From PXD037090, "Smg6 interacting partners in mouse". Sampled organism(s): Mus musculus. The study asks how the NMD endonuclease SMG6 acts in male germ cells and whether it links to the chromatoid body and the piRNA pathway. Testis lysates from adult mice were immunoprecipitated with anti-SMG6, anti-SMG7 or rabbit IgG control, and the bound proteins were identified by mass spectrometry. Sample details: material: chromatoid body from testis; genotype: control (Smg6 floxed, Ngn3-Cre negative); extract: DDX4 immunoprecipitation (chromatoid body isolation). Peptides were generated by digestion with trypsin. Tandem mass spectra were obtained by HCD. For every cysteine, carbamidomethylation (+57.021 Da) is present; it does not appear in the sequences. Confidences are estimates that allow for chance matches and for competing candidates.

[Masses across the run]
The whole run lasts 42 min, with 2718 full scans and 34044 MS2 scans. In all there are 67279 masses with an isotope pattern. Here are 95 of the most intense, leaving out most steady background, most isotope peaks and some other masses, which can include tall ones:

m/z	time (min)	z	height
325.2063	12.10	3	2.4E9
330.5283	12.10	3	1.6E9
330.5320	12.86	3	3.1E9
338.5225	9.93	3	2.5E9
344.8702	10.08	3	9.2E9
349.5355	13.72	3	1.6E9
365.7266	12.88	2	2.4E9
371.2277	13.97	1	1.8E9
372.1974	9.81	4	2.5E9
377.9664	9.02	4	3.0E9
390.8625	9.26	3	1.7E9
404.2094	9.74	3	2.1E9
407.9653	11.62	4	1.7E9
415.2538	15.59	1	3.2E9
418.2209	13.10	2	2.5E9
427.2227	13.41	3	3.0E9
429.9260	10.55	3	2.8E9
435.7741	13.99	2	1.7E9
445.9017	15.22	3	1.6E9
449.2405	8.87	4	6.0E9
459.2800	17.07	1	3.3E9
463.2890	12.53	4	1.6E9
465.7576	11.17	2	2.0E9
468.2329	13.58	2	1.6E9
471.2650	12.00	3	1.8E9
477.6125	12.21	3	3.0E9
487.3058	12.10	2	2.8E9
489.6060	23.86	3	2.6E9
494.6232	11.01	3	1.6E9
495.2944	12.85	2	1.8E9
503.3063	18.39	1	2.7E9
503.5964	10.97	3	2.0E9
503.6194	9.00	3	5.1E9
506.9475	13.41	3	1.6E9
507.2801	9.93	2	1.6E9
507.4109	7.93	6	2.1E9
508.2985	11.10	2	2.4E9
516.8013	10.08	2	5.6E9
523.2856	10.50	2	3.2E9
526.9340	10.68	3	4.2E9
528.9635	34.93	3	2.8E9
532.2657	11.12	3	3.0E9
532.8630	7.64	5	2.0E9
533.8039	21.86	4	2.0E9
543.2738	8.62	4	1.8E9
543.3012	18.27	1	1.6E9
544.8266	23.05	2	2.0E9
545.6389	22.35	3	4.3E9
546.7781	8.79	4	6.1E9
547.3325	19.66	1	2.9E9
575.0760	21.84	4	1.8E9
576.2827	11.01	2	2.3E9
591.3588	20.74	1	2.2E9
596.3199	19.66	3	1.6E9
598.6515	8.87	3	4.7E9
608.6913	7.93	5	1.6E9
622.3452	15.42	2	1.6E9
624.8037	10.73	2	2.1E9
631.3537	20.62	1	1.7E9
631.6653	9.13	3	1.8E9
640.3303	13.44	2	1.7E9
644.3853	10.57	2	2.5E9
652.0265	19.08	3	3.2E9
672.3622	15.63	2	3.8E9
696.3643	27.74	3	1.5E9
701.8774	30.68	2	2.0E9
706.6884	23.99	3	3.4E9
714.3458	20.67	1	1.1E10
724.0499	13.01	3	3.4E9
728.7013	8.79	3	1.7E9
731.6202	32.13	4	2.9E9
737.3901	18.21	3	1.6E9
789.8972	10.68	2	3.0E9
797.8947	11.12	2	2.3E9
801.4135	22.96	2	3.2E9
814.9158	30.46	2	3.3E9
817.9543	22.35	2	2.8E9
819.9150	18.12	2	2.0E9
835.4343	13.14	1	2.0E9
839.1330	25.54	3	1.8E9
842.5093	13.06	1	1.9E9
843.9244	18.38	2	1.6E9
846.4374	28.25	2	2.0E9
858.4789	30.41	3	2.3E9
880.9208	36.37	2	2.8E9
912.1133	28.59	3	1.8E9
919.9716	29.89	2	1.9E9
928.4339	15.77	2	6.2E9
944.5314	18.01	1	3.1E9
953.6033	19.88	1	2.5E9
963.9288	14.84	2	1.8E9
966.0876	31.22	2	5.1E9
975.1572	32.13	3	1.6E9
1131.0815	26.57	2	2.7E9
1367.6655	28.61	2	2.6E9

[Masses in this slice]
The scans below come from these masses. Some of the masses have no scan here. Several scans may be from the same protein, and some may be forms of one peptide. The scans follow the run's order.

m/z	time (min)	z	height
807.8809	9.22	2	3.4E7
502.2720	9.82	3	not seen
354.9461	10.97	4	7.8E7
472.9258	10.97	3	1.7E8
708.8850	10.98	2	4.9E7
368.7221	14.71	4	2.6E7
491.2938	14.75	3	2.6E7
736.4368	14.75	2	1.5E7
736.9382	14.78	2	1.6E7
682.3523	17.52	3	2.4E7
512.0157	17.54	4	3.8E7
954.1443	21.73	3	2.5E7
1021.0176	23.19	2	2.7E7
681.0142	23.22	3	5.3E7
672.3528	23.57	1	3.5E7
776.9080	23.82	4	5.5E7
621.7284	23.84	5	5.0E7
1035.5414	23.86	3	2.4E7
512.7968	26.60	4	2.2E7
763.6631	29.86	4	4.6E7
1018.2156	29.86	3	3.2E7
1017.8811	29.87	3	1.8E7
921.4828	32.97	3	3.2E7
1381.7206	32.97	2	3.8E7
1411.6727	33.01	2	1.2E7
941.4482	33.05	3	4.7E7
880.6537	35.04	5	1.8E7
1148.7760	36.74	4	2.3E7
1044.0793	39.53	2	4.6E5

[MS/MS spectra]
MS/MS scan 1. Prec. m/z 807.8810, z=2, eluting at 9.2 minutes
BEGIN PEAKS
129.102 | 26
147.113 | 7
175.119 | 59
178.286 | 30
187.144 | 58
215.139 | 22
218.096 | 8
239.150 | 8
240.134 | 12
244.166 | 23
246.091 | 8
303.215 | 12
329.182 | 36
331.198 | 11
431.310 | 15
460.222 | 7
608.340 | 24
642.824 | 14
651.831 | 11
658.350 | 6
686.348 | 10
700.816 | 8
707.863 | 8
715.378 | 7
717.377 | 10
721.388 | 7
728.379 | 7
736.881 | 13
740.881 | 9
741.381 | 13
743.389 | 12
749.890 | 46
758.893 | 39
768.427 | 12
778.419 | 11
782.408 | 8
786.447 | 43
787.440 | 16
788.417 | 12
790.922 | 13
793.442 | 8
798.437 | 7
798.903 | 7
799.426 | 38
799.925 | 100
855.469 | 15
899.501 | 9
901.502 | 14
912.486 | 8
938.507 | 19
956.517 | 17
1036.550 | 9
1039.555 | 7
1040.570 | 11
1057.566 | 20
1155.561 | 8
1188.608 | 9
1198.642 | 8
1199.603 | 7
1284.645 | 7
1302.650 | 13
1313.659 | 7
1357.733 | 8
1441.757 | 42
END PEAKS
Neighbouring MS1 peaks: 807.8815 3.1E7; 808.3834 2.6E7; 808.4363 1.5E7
Ion assignments: y1 +K 147.113; y2 +R 303.215; y3 +K 431.310; y6 +PEE 786.447; y11^2+ 700.816; b2 +TL 215.139; b3 +N 329.182; b4 +M 460.222; y1-H2O 129.102; y7-H3PO4 855.469; y8-H3PO4 956.517; y9-H3PO4 1057.566; y10-H3PO4 1188.608; y11-H3PO4 1302.650; y11-H3PO4^2+ 651.831; a2 187.144; prec-H3PO4^2+ 758.893
Putative IDs:
1. TLNMTTS[+79.9663]PEEKRK (near certain)
Source protein: GMP synthase [glutamine-hydrolyzing] (Gmps, Q3THK7)

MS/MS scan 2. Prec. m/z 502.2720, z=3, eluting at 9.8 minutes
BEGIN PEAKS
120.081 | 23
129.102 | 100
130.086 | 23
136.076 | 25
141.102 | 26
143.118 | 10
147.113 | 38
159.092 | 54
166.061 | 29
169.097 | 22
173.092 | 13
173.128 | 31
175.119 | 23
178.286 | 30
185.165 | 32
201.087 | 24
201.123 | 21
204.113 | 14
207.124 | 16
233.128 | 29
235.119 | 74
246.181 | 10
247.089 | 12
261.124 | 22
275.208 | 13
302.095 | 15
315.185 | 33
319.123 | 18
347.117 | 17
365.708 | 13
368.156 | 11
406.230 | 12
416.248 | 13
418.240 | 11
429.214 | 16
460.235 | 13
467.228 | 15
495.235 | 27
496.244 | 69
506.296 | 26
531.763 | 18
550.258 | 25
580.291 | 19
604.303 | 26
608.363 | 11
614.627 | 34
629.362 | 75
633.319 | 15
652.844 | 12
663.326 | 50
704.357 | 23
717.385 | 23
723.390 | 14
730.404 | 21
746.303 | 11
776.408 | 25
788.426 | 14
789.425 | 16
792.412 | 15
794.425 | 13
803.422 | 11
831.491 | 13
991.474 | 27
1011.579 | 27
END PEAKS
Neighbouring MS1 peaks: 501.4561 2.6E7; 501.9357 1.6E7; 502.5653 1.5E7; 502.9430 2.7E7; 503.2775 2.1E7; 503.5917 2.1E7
Ion assignments: y1 +K 147.113; y3 +DR 418.240; y5 +AD 604.303; y6 +L 717.385; y7 +A 788.426; b2 +TV 201.123; y1-H2O 129.102; y1-NH3 130.086; a2 173.128; y7 isotope 789.425
Putative IDs:
1. TVKNCLALADDRK as its M+1 isotope (very likely)
Source protein: Core histone macro-H2A.1 (Macroh2a1, Q9QZQ8)

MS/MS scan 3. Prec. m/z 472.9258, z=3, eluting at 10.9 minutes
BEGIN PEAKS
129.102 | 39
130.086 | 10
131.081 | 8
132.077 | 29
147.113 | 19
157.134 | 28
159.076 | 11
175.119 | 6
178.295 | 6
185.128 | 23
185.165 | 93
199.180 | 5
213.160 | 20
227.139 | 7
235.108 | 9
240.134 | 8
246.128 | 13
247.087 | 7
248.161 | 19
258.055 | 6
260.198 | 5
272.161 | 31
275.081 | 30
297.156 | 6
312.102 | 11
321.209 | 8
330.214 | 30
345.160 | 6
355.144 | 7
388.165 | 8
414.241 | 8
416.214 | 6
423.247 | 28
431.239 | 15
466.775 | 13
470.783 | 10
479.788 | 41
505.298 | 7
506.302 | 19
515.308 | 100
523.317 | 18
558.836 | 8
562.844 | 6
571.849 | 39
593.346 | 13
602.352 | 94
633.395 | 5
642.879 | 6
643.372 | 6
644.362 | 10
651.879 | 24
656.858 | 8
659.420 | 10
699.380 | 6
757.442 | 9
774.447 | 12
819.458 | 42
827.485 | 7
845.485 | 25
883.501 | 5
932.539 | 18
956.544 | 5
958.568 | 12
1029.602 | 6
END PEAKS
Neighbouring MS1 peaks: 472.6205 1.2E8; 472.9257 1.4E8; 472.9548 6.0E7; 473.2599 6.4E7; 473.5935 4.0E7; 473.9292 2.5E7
Ion assignments: y1 +K 147.113; y2 +L 260.198; y5 +DRK 659.420; y5^2+ 330.214; y6 +D 774.447; y7 +A 845.485; y7^2+ 423.247; y8 +L 958.568; y8^2+ 479.788; y9 +A 1029.602; y9^2+ 515.308; y10^2+ +L 571.849; b2 +NC 275.081; b3 +L 388.165; y1-H2O 129.102; y1-NH3 130.086; y5-H2O^2+ 321.209; y7-H2O^2+ 414.241; y8-H2O^2+ 470.783; y9-H2O^2+ 506.302; y10-H2O^2+ 562.844; b2-NH3 258.055; a2 247.087; CLA internal 345.160
Putative IDs:
1. NCLALADDRKLK (near certain)
Source protein: Core histone macro-H2A.1 (Macroh2a1, Q9QZQ8)
Likely also present: LVSALLGEKKETK [z=3] - b2 213.160; y2 248.161; y4 505.298; y5 633.395; y7 819.458; y8 932.539

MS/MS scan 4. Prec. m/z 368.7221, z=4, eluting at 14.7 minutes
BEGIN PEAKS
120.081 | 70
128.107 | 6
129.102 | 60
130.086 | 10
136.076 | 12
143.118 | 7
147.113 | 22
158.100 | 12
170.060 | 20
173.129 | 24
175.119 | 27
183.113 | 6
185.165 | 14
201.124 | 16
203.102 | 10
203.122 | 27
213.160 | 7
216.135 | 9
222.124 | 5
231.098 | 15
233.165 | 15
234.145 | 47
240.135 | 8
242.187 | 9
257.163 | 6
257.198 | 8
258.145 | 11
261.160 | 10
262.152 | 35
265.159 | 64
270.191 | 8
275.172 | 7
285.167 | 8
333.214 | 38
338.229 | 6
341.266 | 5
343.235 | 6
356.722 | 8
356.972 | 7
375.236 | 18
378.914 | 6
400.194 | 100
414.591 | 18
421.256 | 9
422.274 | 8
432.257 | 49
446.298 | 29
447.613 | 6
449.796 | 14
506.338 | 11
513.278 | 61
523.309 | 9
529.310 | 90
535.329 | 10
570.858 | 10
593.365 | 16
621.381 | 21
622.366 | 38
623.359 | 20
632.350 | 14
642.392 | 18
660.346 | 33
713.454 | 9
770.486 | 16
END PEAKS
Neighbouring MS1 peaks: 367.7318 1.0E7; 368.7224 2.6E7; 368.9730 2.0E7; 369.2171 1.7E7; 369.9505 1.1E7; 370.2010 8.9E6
Ion assignments: y1 +R 175.119; y2 +S 262.152; y3 +I 375.236; y4 +G 432.257; y5 +P 529.310; y5^2+ 265.159; y6 +I 642.392; y7 +K 770.486; y8^2+ +K 449.796; y9^2+ +I 506.338; y10^2+ +E 570.858; y11^2+ +T 621.381; y11^3+ 414.591; y12^3+ +V 447.613; a2 203.122; GIS-H2O internal 240.135; GIS internal 258.145
Putative IDs:
1. MVTEIKKIPGISR (near certain)
Source protein: GMP synthase [glutamine-hydrolyzing] (Gmps, Q3THK7)

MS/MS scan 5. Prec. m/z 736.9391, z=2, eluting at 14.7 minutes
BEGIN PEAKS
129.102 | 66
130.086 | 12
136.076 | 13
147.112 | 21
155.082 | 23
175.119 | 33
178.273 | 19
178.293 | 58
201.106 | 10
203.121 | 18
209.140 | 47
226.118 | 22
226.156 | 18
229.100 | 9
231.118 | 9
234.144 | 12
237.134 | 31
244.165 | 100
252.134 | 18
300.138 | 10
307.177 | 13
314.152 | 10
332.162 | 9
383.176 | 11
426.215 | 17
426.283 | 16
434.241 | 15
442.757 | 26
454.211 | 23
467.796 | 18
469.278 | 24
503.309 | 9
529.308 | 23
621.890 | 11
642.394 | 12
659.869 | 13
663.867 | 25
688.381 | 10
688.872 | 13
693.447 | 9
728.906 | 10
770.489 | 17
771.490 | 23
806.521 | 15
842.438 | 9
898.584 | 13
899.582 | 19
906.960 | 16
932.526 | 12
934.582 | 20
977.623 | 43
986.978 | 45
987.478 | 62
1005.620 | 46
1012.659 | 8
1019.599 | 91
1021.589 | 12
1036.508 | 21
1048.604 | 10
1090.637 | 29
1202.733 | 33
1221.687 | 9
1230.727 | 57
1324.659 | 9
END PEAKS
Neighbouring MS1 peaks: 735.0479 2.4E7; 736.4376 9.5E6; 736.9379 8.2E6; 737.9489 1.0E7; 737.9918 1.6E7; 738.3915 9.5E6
Ion assignments: y1 +R 175.119; y5 529.308; y6 +I 642.394; y7 +K 770.489; y8 +K 898.584; b2 +MV 231.118; b3 +T 332.162; b3-H2O 314.152; a2 203.121; y7 isotope 771.490; y8 isotope 899.582
Putative IDs:
1. MVTEIKKIPGISR as its M+1 isotope (very likely)
Source protein: GMP synthase [glutamine-hydrolyzing] (Gmps, Q3THK7)

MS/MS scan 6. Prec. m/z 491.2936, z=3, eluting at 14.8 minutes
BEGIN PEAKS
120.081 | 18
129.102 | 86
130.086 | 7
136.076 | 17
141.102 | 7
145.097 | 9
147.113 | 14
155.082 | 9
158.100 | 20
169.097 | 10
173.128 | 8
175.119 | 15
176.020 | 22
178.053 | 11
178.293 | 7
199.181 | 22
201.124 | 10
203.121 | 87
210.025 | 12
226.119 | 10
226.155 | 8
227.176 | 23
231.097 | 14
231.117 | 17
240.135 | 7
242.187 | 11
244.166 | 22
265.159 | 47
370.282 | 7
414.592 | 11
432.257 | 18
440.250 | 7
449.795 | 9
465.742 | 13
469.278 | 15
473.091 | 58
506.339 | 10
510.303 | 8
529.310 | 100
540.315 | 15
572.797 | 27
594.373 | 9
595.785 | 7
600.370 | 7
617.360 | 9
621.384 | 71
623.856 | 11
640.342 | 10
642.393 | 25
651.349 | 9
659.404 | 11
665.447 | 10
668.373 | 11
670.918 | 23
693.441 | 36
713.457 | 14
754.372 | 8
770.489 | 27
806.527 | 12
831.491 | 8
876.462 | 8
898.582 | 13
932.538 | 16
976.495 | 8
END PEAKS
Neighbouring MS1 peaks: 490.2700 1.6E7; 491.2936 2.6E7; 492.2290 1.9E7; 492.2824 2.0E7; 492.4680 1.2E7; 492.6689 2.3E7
Same neutral mass as scan 4, in a different charge state and at about the same time. Recurring here: that scan's y5, y5^2+, y6, y7, y8^2+, y9^2+, y11^2+ and y11^3+.
Ion assignments: y1 +R 175.119; y4 +GIS 432.257; y5 +P 529.310; y5^2+ 265.159; y6 +I 642.393; y7 +K 770.489; y8 +K 898.582; y8^2+ 449.795; y9^2+ +I 506.339; y11^2+ +TE 621.384; y11^3+ 414.592; y12^2+ +V 670.918; b2 +MV 231.117; b10-H2O^2+ 540.315; a2 203.121; IKK internal 370.282
Putative IDs:
1. MVTEIKKIPGISR (near certain)
Source protein: GMP synthase [glutamine-hydrolyzing] (Gmps, Q3THK7)

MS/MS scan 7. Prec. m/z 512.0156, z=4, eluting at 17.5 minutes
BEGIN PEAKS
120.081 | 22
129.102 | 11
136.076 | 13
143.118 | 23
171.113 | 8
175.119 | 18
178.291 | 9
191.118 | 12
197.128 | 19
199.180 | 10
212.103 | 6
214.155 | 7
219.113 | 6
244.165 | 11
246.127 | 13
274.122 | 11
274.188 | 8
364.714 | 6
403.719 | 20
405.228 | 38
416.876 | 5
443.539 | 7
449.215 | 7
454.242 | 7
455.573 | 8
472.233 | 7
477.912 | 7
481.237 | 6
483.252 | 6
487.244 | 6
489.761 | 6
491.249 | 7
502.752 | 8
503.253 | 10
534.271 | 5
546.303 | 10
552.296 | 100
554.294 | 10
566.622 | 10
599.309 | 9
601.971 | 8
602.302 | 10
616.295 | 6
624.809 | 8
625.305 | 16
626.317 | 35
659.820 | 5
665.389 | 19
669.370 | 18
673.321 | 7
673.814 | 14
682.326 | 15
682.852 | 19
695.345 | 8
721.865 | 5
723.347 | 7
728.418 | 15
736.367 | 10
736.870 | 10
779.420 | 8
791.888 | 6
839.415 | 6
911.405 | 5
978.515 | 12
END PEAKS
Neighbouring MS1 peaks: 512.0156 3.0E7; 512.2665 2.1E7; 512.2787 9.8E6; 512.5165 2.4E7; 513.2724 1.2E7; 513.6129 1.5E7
Ion assignments: y1 +R 175.119; y2 +V 274.188; y3 +M 405.228; y4 +F 552.296; y6 +NL 779.420; y15^3+ 601.971; b11-H2O^2+ 624.809; b11-NH3^2+ 625.305; b12-NH3^2+ 682.326; a2 214.155; imm F 120.081; imm Y 136.076; y15^3+ isotope 602.302
Putative IDs:
1. QLAQYHAKDPNNLFMVR (very likely)
Source protein: 26S proteasome non-ATPase regulatory subunit 2 (Psmd2, Q8VDM4)

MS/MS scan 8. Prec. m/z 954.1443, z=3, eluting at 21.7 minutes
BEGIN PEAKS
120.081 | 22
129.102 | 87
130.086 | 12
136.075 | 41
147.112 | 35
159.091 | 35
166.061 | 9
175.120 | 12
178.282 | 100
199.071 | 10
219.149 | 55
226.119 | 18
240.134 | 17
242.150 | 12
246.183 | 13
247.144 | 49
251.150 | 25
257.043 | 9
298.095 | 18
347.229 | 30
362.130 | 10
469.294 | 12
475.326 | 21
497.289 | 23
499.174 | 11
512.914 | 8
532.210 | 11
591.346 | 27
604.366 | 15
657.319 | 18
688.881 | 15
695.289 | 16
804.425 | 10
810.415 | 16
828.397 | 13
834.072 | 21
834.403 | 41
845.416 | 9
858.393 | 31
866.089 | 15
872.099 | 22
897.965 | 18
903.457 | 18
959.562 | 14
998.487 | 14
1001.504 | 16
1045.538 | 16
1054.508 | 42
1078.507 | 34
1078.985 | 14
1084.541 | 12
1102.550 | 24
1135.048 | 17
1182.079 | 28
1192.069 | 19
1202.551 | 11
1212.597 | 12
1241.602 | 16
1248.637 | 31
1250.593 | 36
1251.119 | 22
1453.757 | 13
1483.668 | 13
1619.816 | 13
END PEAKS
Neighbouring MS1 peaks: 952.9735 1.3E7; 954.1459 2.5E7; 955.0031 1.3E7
Ion assignments: y1 +K 147.112; y2 +V 246.183; y3 +T 347.229; y4 +K 475.326; y5 +E 604.366; y8 +ELL 959.562; y10 +CE 1248.637; y11^2+ +K 688.881; y14 +GAD 1619.816; y14^2+ 810.415; y15^2+ +W 903.457; y17^2+ +PV 1001.504; y20^2+ +CNS 1182.079; y21^2+ +H 1250.593; y21^3+ 834.072; b2 +FV 247.144; b4 +IH 497.289; b5 +C 657.319; b7 +NS 858.393; b9 +PV 1054.508; b13 1483.668; y1-H2O 129.102; y1-NH3 130.086; y21-H2O^2+ 1241.602; a2 219.149; a4 469.294; IH internal 251.150; HC internal 298.095; HCNS internal 499.174; CEEL internal 532.210; imm F 120.081; imm W 159.091; y21^3+ isotope 834.403
Putative IDs:
1. FVIHCNSPVWGADKCEELLEKTVK as its M+1 isotope (near certain)
Source protein: Core histone macro-H2A.1 (Macroh2a1, Q9QZQ8)

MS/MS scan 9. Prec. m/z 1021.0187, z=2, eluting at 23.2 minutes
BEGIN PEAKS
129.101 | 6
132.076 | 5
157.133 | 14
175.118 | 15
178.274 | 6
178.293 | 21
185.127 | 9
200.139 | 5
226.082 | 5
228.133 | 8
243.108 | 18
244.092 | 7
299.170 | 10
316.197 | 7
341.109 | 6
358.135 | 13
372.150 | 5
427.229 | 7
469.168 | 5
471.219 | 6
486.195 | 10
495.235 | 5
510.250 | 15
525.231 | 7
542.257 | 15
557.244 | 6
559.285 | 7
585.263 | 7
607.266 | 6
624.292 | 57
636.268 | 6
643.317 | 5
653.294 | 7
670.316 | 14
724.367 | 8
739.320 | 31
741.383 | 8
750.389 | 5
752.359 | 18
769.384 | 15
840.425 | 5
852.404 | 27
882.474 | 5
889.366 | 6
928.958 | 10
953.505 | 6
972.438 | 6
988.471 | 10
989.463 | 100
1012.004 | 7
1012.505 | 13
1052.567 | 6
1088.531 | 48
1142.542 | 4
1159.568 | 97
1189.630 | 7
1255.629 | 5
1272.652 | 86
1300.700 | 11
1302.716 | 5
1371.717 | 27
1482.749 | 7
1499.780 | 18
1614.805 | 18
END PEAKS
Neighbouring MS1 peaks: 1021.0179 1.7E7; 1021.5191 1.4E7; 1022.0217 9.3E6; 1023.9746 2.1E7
Ion assignments: y1 +R 175.118; y4 +GFM 510.250; y5 +N 624.292; y6 +D 739.320; y7 +I 852.404; y8 +H 989.463; y9 +V 1088.531; y10 +A 1159.568; y11 +I 1272.652; y12 +V 1371.717; y13 +Q 1499.780; y13^2+ 750.389; y14 +D 1614.805; y16^2+ +NQ 928.958; b2 +AL 185.127; b3 +N 299.170; b4 +Q 427.229; b5 +D 542.257; b6 +Q 670.316; b7 +V 769.384; b8 +I 882.474; b9 +A 953.505; b10 +V 1052.567; b11 +H 1189.630; b12 +I 1302.716; y5-NH3 607.266; y8-NH3 972.438; y10-NH3 1142.542; y11-NH3 1255.629; y13-NH3 1482.749; y13-H2O^2+ 741.383; b5-NH3 525.231; b6-NH3 653.294; b7-NH3 752.359; a2 157.133; prec-H2O^2+ 1012.004; prec-NH3^2+ 1012.505; LN-CO internal 200.139; LN internal 228.133; NQ internal 243.108; QD internal 244.092; NQD internal 358.135; QDQ internal 372.150; LNQD internal 471.219; NQDQ internal 486.195
Putative IDs:
1. ALNQDQVIAVHIDNGFMR (near certain)
Source protein: GMP synthase [glutamine-hydrolyzing] (Gmps, Q3THK7)

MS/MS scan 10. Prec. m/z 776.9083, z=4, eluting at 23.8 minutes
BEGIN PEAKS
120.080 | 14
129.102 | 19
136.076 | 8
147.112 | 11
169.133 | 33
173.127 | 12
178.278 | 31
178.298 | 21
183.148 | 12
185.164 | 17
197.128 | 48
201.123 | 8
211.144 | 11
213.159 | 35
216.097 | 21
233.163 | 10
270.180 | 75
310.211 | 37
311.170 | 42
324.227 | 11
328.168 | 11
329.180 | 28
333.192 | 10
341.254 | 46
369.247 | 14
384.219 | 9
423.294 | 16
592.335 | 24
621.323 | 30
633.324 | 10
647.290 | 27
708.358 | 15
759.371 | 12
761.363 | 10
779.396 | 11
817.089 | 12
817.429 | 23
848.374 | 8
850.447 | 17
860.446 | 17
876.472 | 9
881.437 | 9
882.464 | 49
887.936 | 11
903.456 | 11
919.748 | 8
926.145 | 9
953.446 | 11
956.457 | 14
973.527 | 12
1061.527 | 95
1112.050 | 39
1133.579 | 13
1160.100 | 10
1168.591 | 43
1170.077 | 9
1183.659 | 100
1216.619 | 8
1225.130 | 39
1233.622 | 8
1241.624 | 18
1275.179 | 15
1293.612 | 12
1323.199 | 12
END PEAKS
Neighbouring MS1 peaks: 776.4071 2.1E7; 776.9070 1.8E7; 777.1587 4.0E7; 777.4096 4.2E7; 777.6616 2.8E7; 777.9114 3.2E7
Ion assignments: y5 647.290; y10 1241.624; y10^2+ 621.323; y14^2+ 887.936; y15^2+ +H 956.457; y17^2+ +PL 1061.527; y18^2+ +T 1112.050; y19^2+ +L 1168.591; y19^3+ 779.396; y20^2+ +I 1225.130; y20^3+ 817.089; y22^2+ +PV 1323.199; y22^3+ 882.464; y23^3+ +M 926.145; b2 +IS 201.123; b3 +Q 329.180; y20-NH3^2+ 1216.619; b3-H2O 311.170; a2 173.127; PVI internal 310.211; MPV internal 328.168; PVIL internal 423.294; imm F 120.080; y20^3+ isotope 817.429
Putative IDs:
1. ISQMPVILTPLHFDRDPLQKQPSCQR (very likely)
Source protein: GMP synthase [glutamine-hydrolyzing] (Gmps, Q3THK7)

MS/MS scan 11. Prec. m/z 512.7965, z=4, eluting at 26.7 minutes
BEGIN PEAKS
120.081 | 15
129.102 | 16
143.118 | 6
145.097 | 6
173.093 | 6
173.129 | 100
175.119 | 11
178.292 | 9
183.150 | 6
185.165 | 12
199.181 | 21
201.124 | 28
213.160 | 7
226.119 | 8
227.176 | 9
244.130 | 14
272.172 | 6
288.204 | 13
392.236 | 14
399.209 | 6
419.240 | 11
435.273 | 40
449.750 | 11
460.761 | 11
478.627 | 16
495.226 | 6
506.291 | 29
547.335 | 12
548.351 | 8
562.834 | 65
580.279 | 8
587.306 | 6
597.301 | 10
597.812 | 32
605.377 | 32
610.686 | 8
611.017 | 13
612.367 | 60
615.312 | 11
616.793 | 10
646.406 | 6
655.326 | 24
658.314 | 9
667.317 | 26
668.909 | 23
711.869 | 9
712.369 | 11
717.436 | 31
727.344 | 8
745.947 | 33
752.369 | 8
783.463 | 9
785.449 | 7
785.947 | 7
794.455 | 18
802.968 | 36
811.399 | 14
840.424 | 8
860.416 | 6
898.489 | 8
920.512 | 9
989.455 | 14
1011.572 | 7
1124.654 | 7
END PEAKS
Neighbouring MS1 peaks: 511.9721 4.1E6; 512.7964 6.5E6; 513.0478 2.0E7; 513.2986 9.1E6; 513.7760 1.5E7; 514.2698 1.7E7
Ion assignments: y1 +R 175.119; y2 +P 272.172; y3 +F 419.240; y4 +K 547.335; y5 +V 646.406; y6 +H 783.463; y6^2+ 392.236; y7 +D 898.489; y7^2+ 449.750; y8 +L 1011.572; y8^2+ 506.291; y9 +I 1124.654; y9^2+ 562.834; y10^2+ +V 612.367; y11^2+ +L 668.909; y12^2+ +P 717.436; y12^3+ 478.627; y13^2+ +G 745.947; y14^2+ +N 802.968; b2 +TV 201.124; b7 615.312; b8 +P 712.369; y14-NH3^2+ 794.455; b7-H2O 597.301; a2 173.129; LV-CO internal 185.165; IL-CO internal 199.181; LV internal 213.160; VSG-H2O internal 226.119; IL internal 227.176; VSG internal 244.130; imm F 120.081
Putative IDs:
1. TVSGVNGPLVILDHVKFPR (near certain)
Source protein: V-type proton ATPase subunit B, brain isoform (Atp6v1b2, P62814)
Likely also present: AIRDMCLEKDTLGLFLR [z=4] - y2 288.204; y3 435.273; y5 605.377; b7 860.416; b8 989.455

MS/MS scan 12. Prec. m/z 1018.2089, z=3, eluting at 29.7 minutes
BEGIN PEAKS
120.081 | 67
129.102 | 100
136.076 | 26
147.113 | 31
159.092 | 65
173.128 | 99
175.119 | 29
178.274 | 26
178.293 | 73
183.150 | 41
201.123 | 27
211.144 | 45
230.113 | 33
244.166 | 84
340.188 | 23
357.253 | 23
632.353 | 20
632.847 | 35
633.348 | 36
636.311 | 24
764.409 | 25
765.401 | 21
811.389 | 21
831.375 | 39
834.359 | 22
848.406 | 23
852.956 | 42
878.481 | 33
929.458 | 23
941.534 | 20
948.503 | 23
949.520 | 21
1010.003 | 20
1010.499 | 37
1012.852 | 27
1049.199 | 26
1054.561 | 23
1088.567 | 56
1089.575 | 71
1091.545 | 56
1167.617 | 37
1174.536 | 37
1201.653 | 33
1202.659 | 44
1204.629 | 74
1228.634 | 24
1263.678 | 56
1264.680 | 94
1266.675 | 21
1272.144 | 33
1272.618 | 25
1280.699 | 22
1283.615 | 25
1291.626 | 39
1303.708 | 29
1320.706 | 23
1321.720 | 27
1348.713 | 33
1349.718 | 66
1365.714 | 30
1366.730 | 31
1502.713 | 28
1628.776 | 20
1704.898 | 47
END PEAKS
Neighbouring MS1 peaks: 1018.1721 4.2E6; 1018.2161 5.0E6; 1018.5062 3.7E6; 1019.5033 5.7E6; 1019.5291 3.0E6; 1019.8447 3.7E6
Ion assignments: y1 +R 175.119; y6 765.401; y7 +I 878.481; y8 +A 949.520; y10 +AF 1167.617; y11 +P 1264.680; y11^2+ 632.847; y12 +T 1365.714; y15 +PLE 1704.898; y15^2+ 852.956; y21^2+ 1204.629; b9 1088.567; b10 +I 1201.653; b11 +F 1348.713; b2-NH3^2+ 120.081; b8-H2O 941.534; PLE internal 340.188; y11^2+ isotope 633.348; b9 isotope 1089.575; b10 isotope 1202.659
Putative IDs:
1. VRELFVQSEIFPLETPAFAIKEQ[+0.9840]GFR (long shot)
Source protein: GMP synthase [glutamine-hydrolyzing] (Gmps, Q3THK7), if the peptide is right

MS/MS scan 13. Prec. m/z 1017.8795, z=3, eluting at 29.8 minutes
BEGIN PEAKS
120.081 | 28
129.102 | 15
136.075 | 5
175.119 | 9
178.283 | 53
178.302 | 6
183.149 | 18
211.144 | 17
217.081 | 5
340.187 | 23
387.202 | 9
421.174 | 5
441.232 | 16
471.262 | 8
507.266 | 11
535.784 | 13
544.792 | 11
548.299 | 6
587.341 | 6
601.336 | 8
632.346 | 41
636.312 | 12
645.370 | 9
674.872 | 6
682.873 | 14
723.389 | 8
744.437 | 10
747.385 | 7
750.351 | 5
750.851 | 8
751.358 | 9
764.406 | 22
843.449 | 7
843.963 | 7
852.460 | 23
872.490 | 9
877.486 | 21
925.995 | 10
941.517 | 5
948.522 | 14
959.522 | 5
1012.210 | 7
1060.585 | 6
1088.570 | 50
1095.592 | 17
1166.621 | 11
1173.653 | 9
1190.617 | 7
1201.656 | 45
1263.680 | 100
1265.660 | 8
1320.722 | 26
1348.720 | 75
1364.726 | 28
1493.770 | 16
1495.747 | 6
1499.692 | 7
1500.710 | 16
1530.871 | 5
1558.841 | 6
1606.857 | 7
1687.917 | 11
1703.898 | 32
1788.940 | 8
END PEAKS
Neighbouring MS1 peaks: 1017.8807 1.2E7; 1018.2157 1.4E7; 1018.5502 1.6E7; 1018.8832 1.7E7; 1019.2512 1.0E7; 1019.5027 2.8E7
Ion assignments: y1 +R 175.119; y4 +QGF 507.266; y5 +E 636.312; y6 +K 764.406; y7 +I 877.486; y8 +A 948.522; y9 +F 1095.592; y9^2+ 548.299; y10 +A 1166.621; y11 +P 1263.680; y11^2+ 632.346; y12 +T 1364.726; y12^2+ 682.873; y13 +E 1493.770; y13^2+ 747.385; y14 +L 1606.857; y15 +P 1703.898; y15^2+ 852.460; y16^2+ +F 925.995; b5 645.370; b6 +V 744.437; b7 +Q 872.490; b8 +S 959.522; b9 +E 1088.570; b9^2+ 544.792; b10 +I 1201.656; b10^2+ 601.336; b11 +F 1348.720; b11^2+ 674.872; b12^2+ +P 723.389; b13 +L 1558.841; b14 +E 1687.917; b15 +T 1788.940; y15-H2O^2+ 843.449; b2-NH3^2+ 120.081; b8-H2O 941.517; b8-H2O^2+ 471.262; b9-H2O^2+ 535.784; a10 1173.653; a11 1320.722; a13 1530.871; prec-NH3^3+ 1012.210; PL-CO internal 183.149; PL internal 211.144; SE internal 217.081; PLE internal 340.187; PAFA internal 387.202; PLET internal 441.232
Putative IDs:
1. VRELFVQSEIFPLETPAFAIKEQGFR (near certain)
Source protein: GMP synthase [glutamine-hydrolyzing] (Gmps, Q3THK7)

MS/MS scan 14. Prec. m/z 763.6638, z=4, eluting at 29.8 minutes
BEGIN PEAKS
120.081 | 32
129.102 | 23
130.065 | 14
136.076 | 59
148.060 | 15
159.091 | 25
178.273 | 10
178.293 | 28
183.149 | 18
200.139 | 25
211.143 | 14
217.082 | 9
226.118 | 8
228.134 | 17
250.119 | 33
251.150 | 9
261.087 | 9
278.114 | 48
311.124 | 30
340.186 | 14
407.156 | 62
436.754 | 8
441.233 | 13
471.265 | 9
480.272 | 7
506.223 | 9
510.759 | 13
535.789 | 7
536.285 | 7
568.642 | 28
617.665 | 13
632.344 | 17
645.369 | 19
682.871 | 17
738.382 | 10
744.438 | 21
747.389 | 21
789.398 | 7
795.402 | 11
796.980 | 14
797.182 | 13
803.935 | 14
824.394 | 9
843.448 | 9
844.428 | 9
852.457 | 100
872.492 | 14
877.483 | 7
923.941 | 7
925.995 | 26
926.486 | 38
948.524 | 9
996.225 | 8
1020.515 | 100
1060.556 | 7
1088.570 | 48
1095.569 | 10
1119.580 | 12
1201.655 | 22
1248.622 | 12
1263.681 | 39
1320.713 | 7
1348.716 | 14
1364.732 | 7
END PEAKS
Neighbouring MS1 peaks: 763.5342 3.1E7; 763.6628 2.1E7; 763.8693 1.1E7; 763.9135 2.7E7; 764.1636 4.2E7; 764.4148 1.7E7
The same neutral mass as scan 13, in a different charge state and at about the same time. The peaks in common include scan 13's y8, y11, y11^2+, y12, y12^2+, y13^2+, y15^2+ and y16^2+.
Ion assignments: y7 877.483; y8 +A 948.524; y11 +PAF 1263.681; y11^2+ 632.344; y12 +T 1364.732; y12^2+ 682.871; y13^2+ +E 747.389; y14^2+ +L 803.935; y14^3+ 536.285; y15^2+ +P 852.457; y15^3+ 568.642; y16^2+ +F 925.995; y16^3+ 617.665; b5 645.369; b6 +V 744.438; b7 +Q 872.492; b7^2+ 436.754; b8^2+ +S 480.272; b9 +E 1088.570; b10 +I 1201.655; b11 +F 1348.716; y13-H2O^2+ 738.382; y15-H2O^2+ 843.448; b2-NH3^2+ 120.081; b8-H2O^2+ 471.265; b9-H2O^2+ 535.789; PL-CO internal 183.149; VQ-CO internal 200.139; PL internal 211.143; SE internal 217.082; VQ internal 228.134; PLE internal 340.186; PLET internal 441.233
Putative IDs:
1. VRELFVQSEIFPLETPAFAIKEQGFR (near certain)
Source protein: GMP synthase [glutamine-hydrolyzing] (Gmps, Q3THK7)

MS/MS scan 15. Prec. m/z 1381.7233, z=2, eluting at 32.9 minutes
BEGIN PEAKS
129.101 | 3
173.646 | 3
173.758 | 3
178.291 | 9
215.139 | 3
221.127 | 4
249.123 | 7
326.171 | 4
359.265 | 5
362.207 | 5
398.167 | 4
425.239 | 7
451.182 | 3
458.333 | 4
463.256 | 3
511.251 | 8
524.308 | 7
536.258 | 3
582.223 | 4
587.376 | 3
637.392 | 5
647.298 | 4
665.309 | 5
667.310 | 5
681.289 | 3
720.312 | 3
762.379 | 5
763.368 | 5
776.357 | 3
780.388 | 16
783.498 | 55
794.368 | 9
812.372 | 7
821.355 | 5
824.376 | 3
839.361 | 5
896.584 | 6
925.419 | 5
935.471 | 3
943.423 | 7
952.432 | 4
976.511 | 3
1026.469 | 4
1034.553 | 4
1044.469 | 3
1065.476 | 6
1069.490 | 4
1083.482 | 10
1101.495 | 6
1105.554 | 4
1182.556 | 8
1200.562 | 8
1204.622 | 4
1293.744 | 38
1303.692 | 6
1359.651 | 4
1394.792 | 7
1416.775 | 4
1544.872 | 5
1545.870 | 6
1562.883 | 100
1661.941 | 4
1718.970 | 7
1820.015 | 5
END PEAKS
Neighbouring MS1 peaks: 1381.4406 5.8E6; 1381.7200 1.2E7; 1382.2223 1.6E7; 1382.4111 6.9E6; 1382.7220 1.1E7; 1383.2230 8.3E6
Ion assignments: y3 +VLK 359.265; y4 +V 458.333; y5 +E 587.376; y7 +PV 783.498; y8 +I 896.584; y12 1293.744; y13 +T 1394.792; y15 +PA 1562.883; y16 +V 1661.941; y17 +G 1718.970; y18 +T 1820.015; b2 +TF 249.123; b3 +I 362.207; b4 +T 463.256; b6 +SD 665.309; b8 +FM 943.423; b9 +T 1044.469; b10 +G 1101.495; b11 +V 1200.562; y1-H2O 129.101; y15-H2O 1544.872; y15-NH3 1545.870; b6-H2O 647.298; b7-H2O 794.368; b8-H2O 925.419; b9-H2O 1026.469; b10-H2O 1083.482; b11-H2O 1182.556; a2 221.127; IT internal 215.139; PVE internal 326.171; PGNE internal 398.167; PVEV internal 425.239; TSDF internal 451.182; PGNEI internal 511.251; PVEVV internal 524.308; PVEVVL internal 637.392
Putative IDs:
1. TFITSDFMTGVPATPGNEIPVEVVLK (near certain)
Source protein: GMP synthase [glutamine-hydrolyzing] (Gmps, Q3THK7)

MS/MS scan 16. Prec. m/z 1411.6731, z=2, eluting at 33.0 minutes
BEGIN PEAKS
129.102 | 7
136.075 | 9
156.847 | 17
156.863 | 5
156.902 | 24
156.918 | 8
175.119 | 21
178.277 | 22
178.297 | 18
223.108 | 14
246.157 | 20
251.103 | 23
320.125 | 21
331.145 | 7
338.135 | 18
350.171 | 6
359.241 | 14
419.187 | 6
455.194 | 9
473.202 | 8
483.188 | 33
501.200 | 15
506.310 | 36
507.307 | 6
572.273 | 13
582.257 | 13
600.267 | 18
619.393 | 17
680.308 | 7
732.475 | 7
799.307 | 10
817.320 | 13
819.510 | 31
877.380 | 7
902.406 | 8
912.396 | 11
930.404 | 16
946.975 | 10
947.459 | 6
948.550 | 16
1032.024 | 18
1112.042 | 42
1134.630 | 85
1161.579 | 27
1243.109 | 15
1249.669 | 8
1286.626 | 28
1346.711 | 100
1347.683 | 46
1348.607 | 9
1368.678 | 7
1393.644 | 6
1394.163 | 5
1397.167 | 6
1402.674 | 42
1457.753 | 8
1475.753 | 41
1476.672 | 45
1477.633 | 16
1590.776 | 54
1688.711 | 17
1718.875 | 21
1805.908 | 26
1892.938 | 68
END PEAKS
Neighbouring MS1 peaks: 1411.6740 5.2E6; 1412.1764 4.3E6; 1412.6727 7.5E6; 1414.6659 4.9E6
Ion assignments: y1 +R 175.119; y2 +A 246.157; y3 +L 359.241; y4 +F 506.310; y5 +I 619.393; y6 +L 732.475; y7 +S 819.510; y8 +E 948.550; y9 +W 1134.630; y10 +D 1249.669; y11 +P 1346.711; y12 +E 1475.753; y13 +D 1590.776; y14 +K 1718.875; y15 +S 1805.908; y16 +S 1892.938; y16^2+ 946.975; y18^2+ +GI 1032.024; y19^2+ +C 1112.042; y20^2+ +V 1161.579; y21^2+ +Y 1243.109; y22^2+ +S 1286.626; b2 +SY 251.103; b3 +S 338.135; b4 +Y 501.200; b5 +V 600.267; b7 +CG 817.320; b8 +I 930.404; b15 1688.711; y12-H2O 1457.753; b3-H2O 320.125; b4-H2O 483.188; b5-H2O 582.257; b7-H2O 799.307; b8-H2O 912.396; a2 223.108; a4 473.202; a5 572.273; a8 902.406; prec-H2O^2+ 1402.674; CGI internal 331.145; SYV internal 350.171; imm Y 136.075
Putative IDs:
1. SYSYVCGISSKDEPDWESLIFLAR (near certain)
Source protein: GMP synthase [glutamine-hydrolyzing] (Gmps, Q3THK7)

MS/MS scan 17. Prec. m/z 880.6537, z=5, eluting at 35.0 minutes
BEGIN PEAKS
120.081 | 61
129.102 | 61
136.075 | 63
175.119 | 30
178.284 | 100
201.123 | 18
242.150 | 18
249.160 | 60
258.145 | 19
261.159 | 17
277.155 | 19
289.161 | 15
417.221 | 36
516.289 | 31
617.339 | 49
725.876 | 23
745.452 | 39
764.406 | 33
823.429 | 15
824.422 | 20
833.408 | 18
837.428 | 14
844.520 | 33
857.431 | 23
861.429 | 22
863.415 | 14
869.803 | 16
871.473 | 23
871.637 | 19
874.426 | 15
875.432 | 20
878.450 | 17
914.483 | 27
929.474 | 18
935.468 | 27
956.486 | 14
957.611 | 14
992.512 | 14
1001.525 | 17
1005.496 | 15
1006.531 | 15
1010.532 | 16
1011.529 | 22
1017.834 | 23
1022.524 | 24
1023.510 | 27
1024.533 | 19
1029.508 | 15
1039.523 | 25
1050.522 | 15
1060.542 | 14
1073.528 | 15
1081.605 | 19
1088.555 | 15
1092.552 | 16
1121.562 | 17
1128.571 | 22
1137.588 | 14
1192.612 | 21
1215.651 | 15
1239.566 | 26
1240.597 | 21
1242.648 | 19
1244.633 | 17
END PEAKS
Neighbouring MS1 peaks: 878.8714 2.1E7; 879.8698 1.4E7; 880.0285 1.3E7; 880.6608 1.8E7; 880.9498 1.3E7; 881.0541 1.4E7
Ion assignments: y1 +R 175.119; y2 +N 289.161; y3 +Q 417.221; y4 +V 516.289; y5 +T 617.339; y6 +F 764.406; y7 +N 878.450; y8 +G 935.468; y11 +GCS 1239.566; b2 +LY 277.155; y7-NH3 861.429; a2 249.160; IAG internal 242.150; imm F 120.081; imm Y 136.075
Putative IDs:
1. LYGVQFHPEVGLTENGKVILKNFLYDIAGCSGNFTVQNR as its M+1 isotope (very likely)
Source protein: GMP synthase [glutamine-hydrolyzing] (Gmps, Q3THK7)

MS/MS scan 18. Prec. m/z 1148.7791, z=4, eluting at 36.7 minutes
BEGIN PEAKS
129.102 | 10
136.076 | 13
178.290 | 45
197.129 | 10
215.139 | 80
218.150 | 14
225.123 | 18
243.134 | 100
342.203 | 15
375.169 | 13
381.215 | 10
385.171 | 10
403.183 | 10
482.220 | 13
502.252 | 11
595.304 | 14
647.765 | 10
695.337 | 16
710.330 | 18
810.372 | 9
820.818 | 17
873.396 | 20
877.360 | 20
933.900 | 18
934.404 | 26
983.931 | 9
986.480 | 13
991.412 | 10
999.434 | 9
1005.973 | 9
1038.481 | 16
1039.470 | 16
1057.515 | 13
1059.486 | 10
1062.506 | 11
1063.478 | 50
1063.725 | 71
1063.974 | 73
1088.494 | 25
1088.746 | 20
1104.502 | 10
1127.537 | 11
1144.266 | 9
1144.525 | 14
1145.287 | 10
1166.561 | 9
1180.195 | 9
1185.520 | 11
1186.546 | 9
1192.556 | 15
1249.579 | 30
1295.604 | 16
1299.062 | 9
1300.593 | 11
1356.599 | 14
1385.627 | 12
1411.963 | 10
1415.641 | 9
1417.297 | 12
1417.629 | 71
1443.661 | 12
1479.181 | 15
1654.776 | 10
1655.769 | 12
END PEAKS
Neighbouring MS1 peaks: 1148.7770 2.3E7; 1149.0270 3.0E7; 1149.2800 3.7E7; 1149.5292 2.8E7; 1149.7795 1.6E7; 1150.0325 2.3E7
Ion assignments: y2 +AK 218.150; y3 +Y 381.215; y6 +ENA 695.337; y7 +D 810.372; y9 +DI 1038.481; y10 +K 1166.561; y11 +E 1295.604; y14 +DML 1654.776; y17^2+ +EQV 1005.973; y18^2+ +I 1062.506; y20^2+ +ME 1192.556; y36^3+ 1417.297; b2 +EI 243.134; b3 +V 342.203; b16^2+ 933.900; b17^2+ +D 991.412; b19^2+ +LL 1104.502; y1-H2O 129.102; b2-H2O 225.123; a2 215.139; prec-NH3^4+ 1144.266; PYN internal 375.169; imm Y 136.076; b16^2+ isotope 934.404; prec-NH3^4+ isotope 1144.525; y36^3+ isotope 1417.629; y14 isotope 1655.769
Putative IDs:
1. EIVPYNMAHNAEHEACDLLMEIEQVDMLEKDIDENAYAK as its M+1 isotope (very likely)
Source protein: 26S proteasome non-ATPase regulatory subunit 2 (Psmd2, Q8VDM4)

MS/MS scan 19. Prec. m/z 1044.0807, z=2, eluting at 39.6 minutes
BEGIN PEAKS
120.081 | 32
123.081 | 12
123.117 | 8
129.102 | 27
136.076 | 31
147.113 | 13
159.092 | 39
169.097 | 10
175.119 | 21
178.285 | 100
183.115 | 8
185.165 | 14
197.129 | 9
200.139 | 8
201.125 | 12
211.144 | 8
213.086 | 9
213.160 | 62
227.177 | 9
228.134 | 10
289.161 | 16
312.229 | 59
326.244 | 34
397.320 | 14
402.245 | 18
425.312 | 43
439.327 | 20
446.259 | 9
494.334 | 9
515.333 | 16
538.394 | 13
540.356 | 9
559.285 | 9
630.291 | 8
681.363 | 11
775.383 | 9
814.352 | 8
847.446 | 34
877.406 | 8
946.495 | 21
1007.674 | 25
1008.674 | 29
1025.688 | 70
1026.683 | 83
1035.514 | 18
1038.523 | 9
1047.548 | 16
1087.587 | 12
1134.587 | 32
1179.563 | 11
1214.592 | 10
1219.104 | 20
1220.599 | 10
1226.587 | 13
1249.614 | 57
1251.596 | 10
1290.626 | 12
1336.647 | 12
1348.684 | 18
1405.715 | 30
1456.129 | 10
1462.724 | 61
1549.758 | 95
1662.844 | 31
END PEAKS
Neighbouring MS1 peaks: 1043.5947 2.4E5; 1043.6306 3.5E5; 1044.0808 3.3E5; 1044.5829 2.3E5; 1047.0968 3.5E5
Ion assignments: y1 +R 175.119; y2 +N 289.161; y3 +L 402.245; y4 +L 515.333; y7 +CTA 847.446; y9 +TV 1047.548; y10 +S 1134.587; y11 +D 1249.614; y12 +V 1348.684; y13 +G 1405.715; y14 +G 1462.724; y15 +S 1549.758; y15^2+ 775.383; y16 +L 1662.844; b2 +VL 213.160; b3 +V 312.229; b4 +L 425.312; b5 +L 538.394; y10-NH3^2+ 559.285; a2 185.165; LN-CO internal 200.139; LS internal 201.125; LL internal 227.177; LN internal 228.134; LVL internal 326.244; LVLL internal 439.327
Putative IDs:
1. VLVLLSGGVDSTVCTALLNR (near certain)
Source protein: GMP synthase [glutamine-hydrolyzing] (Gmps, Q3THK7)

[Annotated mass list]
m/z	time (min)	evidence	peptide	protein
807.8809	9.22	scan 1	TLNMTTS[+79.9663]PEEKRK	Gmps
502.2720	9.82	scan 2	TVKNCLALADDRK as its M+1 isotope	Macroh2a1
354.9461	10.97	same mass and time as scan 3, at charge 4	NCLALADDRKLK	Macroh2a1
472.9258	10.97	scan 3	NCLALADDRKLK	Macroh2a1
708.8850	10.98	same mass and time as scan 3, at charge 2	NCLALADDRKLK	Macroh2a1
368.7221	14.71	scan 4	MVTEIKKIPGISR	Gmps
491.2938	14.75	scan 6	MVTEIKKIPGISR	Gmps
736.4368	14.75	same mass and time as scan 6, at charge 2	MVTEIKKIPGISR	Gmps
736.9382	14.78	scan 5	MVTEIKKIPGISR as its M+1 isotope	Gmps
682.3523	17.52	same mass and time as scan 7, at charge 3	QLAQYHAKDPNNLFMVR	Psmd2
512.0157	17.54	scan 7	QLAQYHAKDPNNLFMVR	Psmd2
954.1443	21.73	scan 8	FVIHCNSPVWGADKCEELLEKTVK as its M+1 isotope	Macroh2a1
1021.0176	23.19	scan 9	ALNQDQVIAVHIDNGFMR	Gmps
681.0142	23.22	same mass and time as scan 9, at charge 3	ALNQDQVIAVHIDNGFMR	Gmps
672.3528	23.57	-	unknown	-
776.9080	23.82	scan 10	ISQMPVILTPLHFDRDPLQKQPSCQR	Gmps
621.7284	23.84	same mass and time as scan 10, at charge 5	ISQMPVILTPLHFDRDPLQKQPSCQR	Gmps
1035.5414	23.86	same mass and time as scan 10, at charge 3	ISQMPVILTPLHFDRDPLQKQPSCQR	Gmps
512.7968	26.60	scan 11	TVSGVNGPLVILDHVKFPR	Atp6v1b2
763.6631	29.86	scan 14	VRELFVQSEIFPLETPAFAIKEQGFR	Gmps
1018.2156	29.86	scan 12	VRELFVQSEIFPLETPAFAIKEQ[+0.9840]GFR (only a guess)	Gmps, if the peptide is right
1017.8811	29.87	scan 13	VRELFVQSEIFPLETPAFAIKEQGFR	Gmps
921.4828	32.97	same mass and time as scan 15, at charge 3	TFITSDFMTGVPATPGNEIPVEVVLK	Gmps
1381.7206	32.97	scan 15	TFITSDFMTGVPATPGNEIPVEVVLK	Gmps
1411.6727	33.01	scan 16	SYSYVCGISSKDEPDWESLIFLAR	Gmps
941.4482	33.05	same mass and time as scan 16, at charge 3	SYSYVCGISSKDEPDWESLIFLAR	Gmps
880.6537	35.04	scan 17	LYGVQFHPEVGLTENGKVILKNFLYDIAGCSGNFTVQNR as its M+1 isotope	Gmps
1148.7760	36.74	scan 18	EIVPYNMAHNAEHEACDLLMEIEQVDMLEKDIDENAYAK as its M+1 isotope	Psmd2
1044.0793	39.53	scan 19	VLVLLSGGVDSTVCTALLNR	Gmps

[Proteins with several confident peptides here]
- Scans 1, 4, 5, 6, 9, 10, 13, 14, 15, 16, 17 and 19: 9 peptides of GMP synthase [glutamine-hydrolyzing] (Gmps, Q3THK7). These scans cover residues 45-70, 184-222, 239-276, 326-338, 525-548, 608-633 and 639-677 of its 693 residues. Scan 12 may belong here too.
- Scans 2, 3 and 8: 3 peptides of Core histone macro-H2A.1 (Macroh2a1, Q9QZQ8). These scans cover residues 269-304 of its 369 residues.
- Scans 7 and 18: 2 peptides of 26S proteasome non-ATPase regulatory subunit 2 (Psmd2, Q8VDM4). These scans cover residues 190-228 and 747-763 of its 908 residues.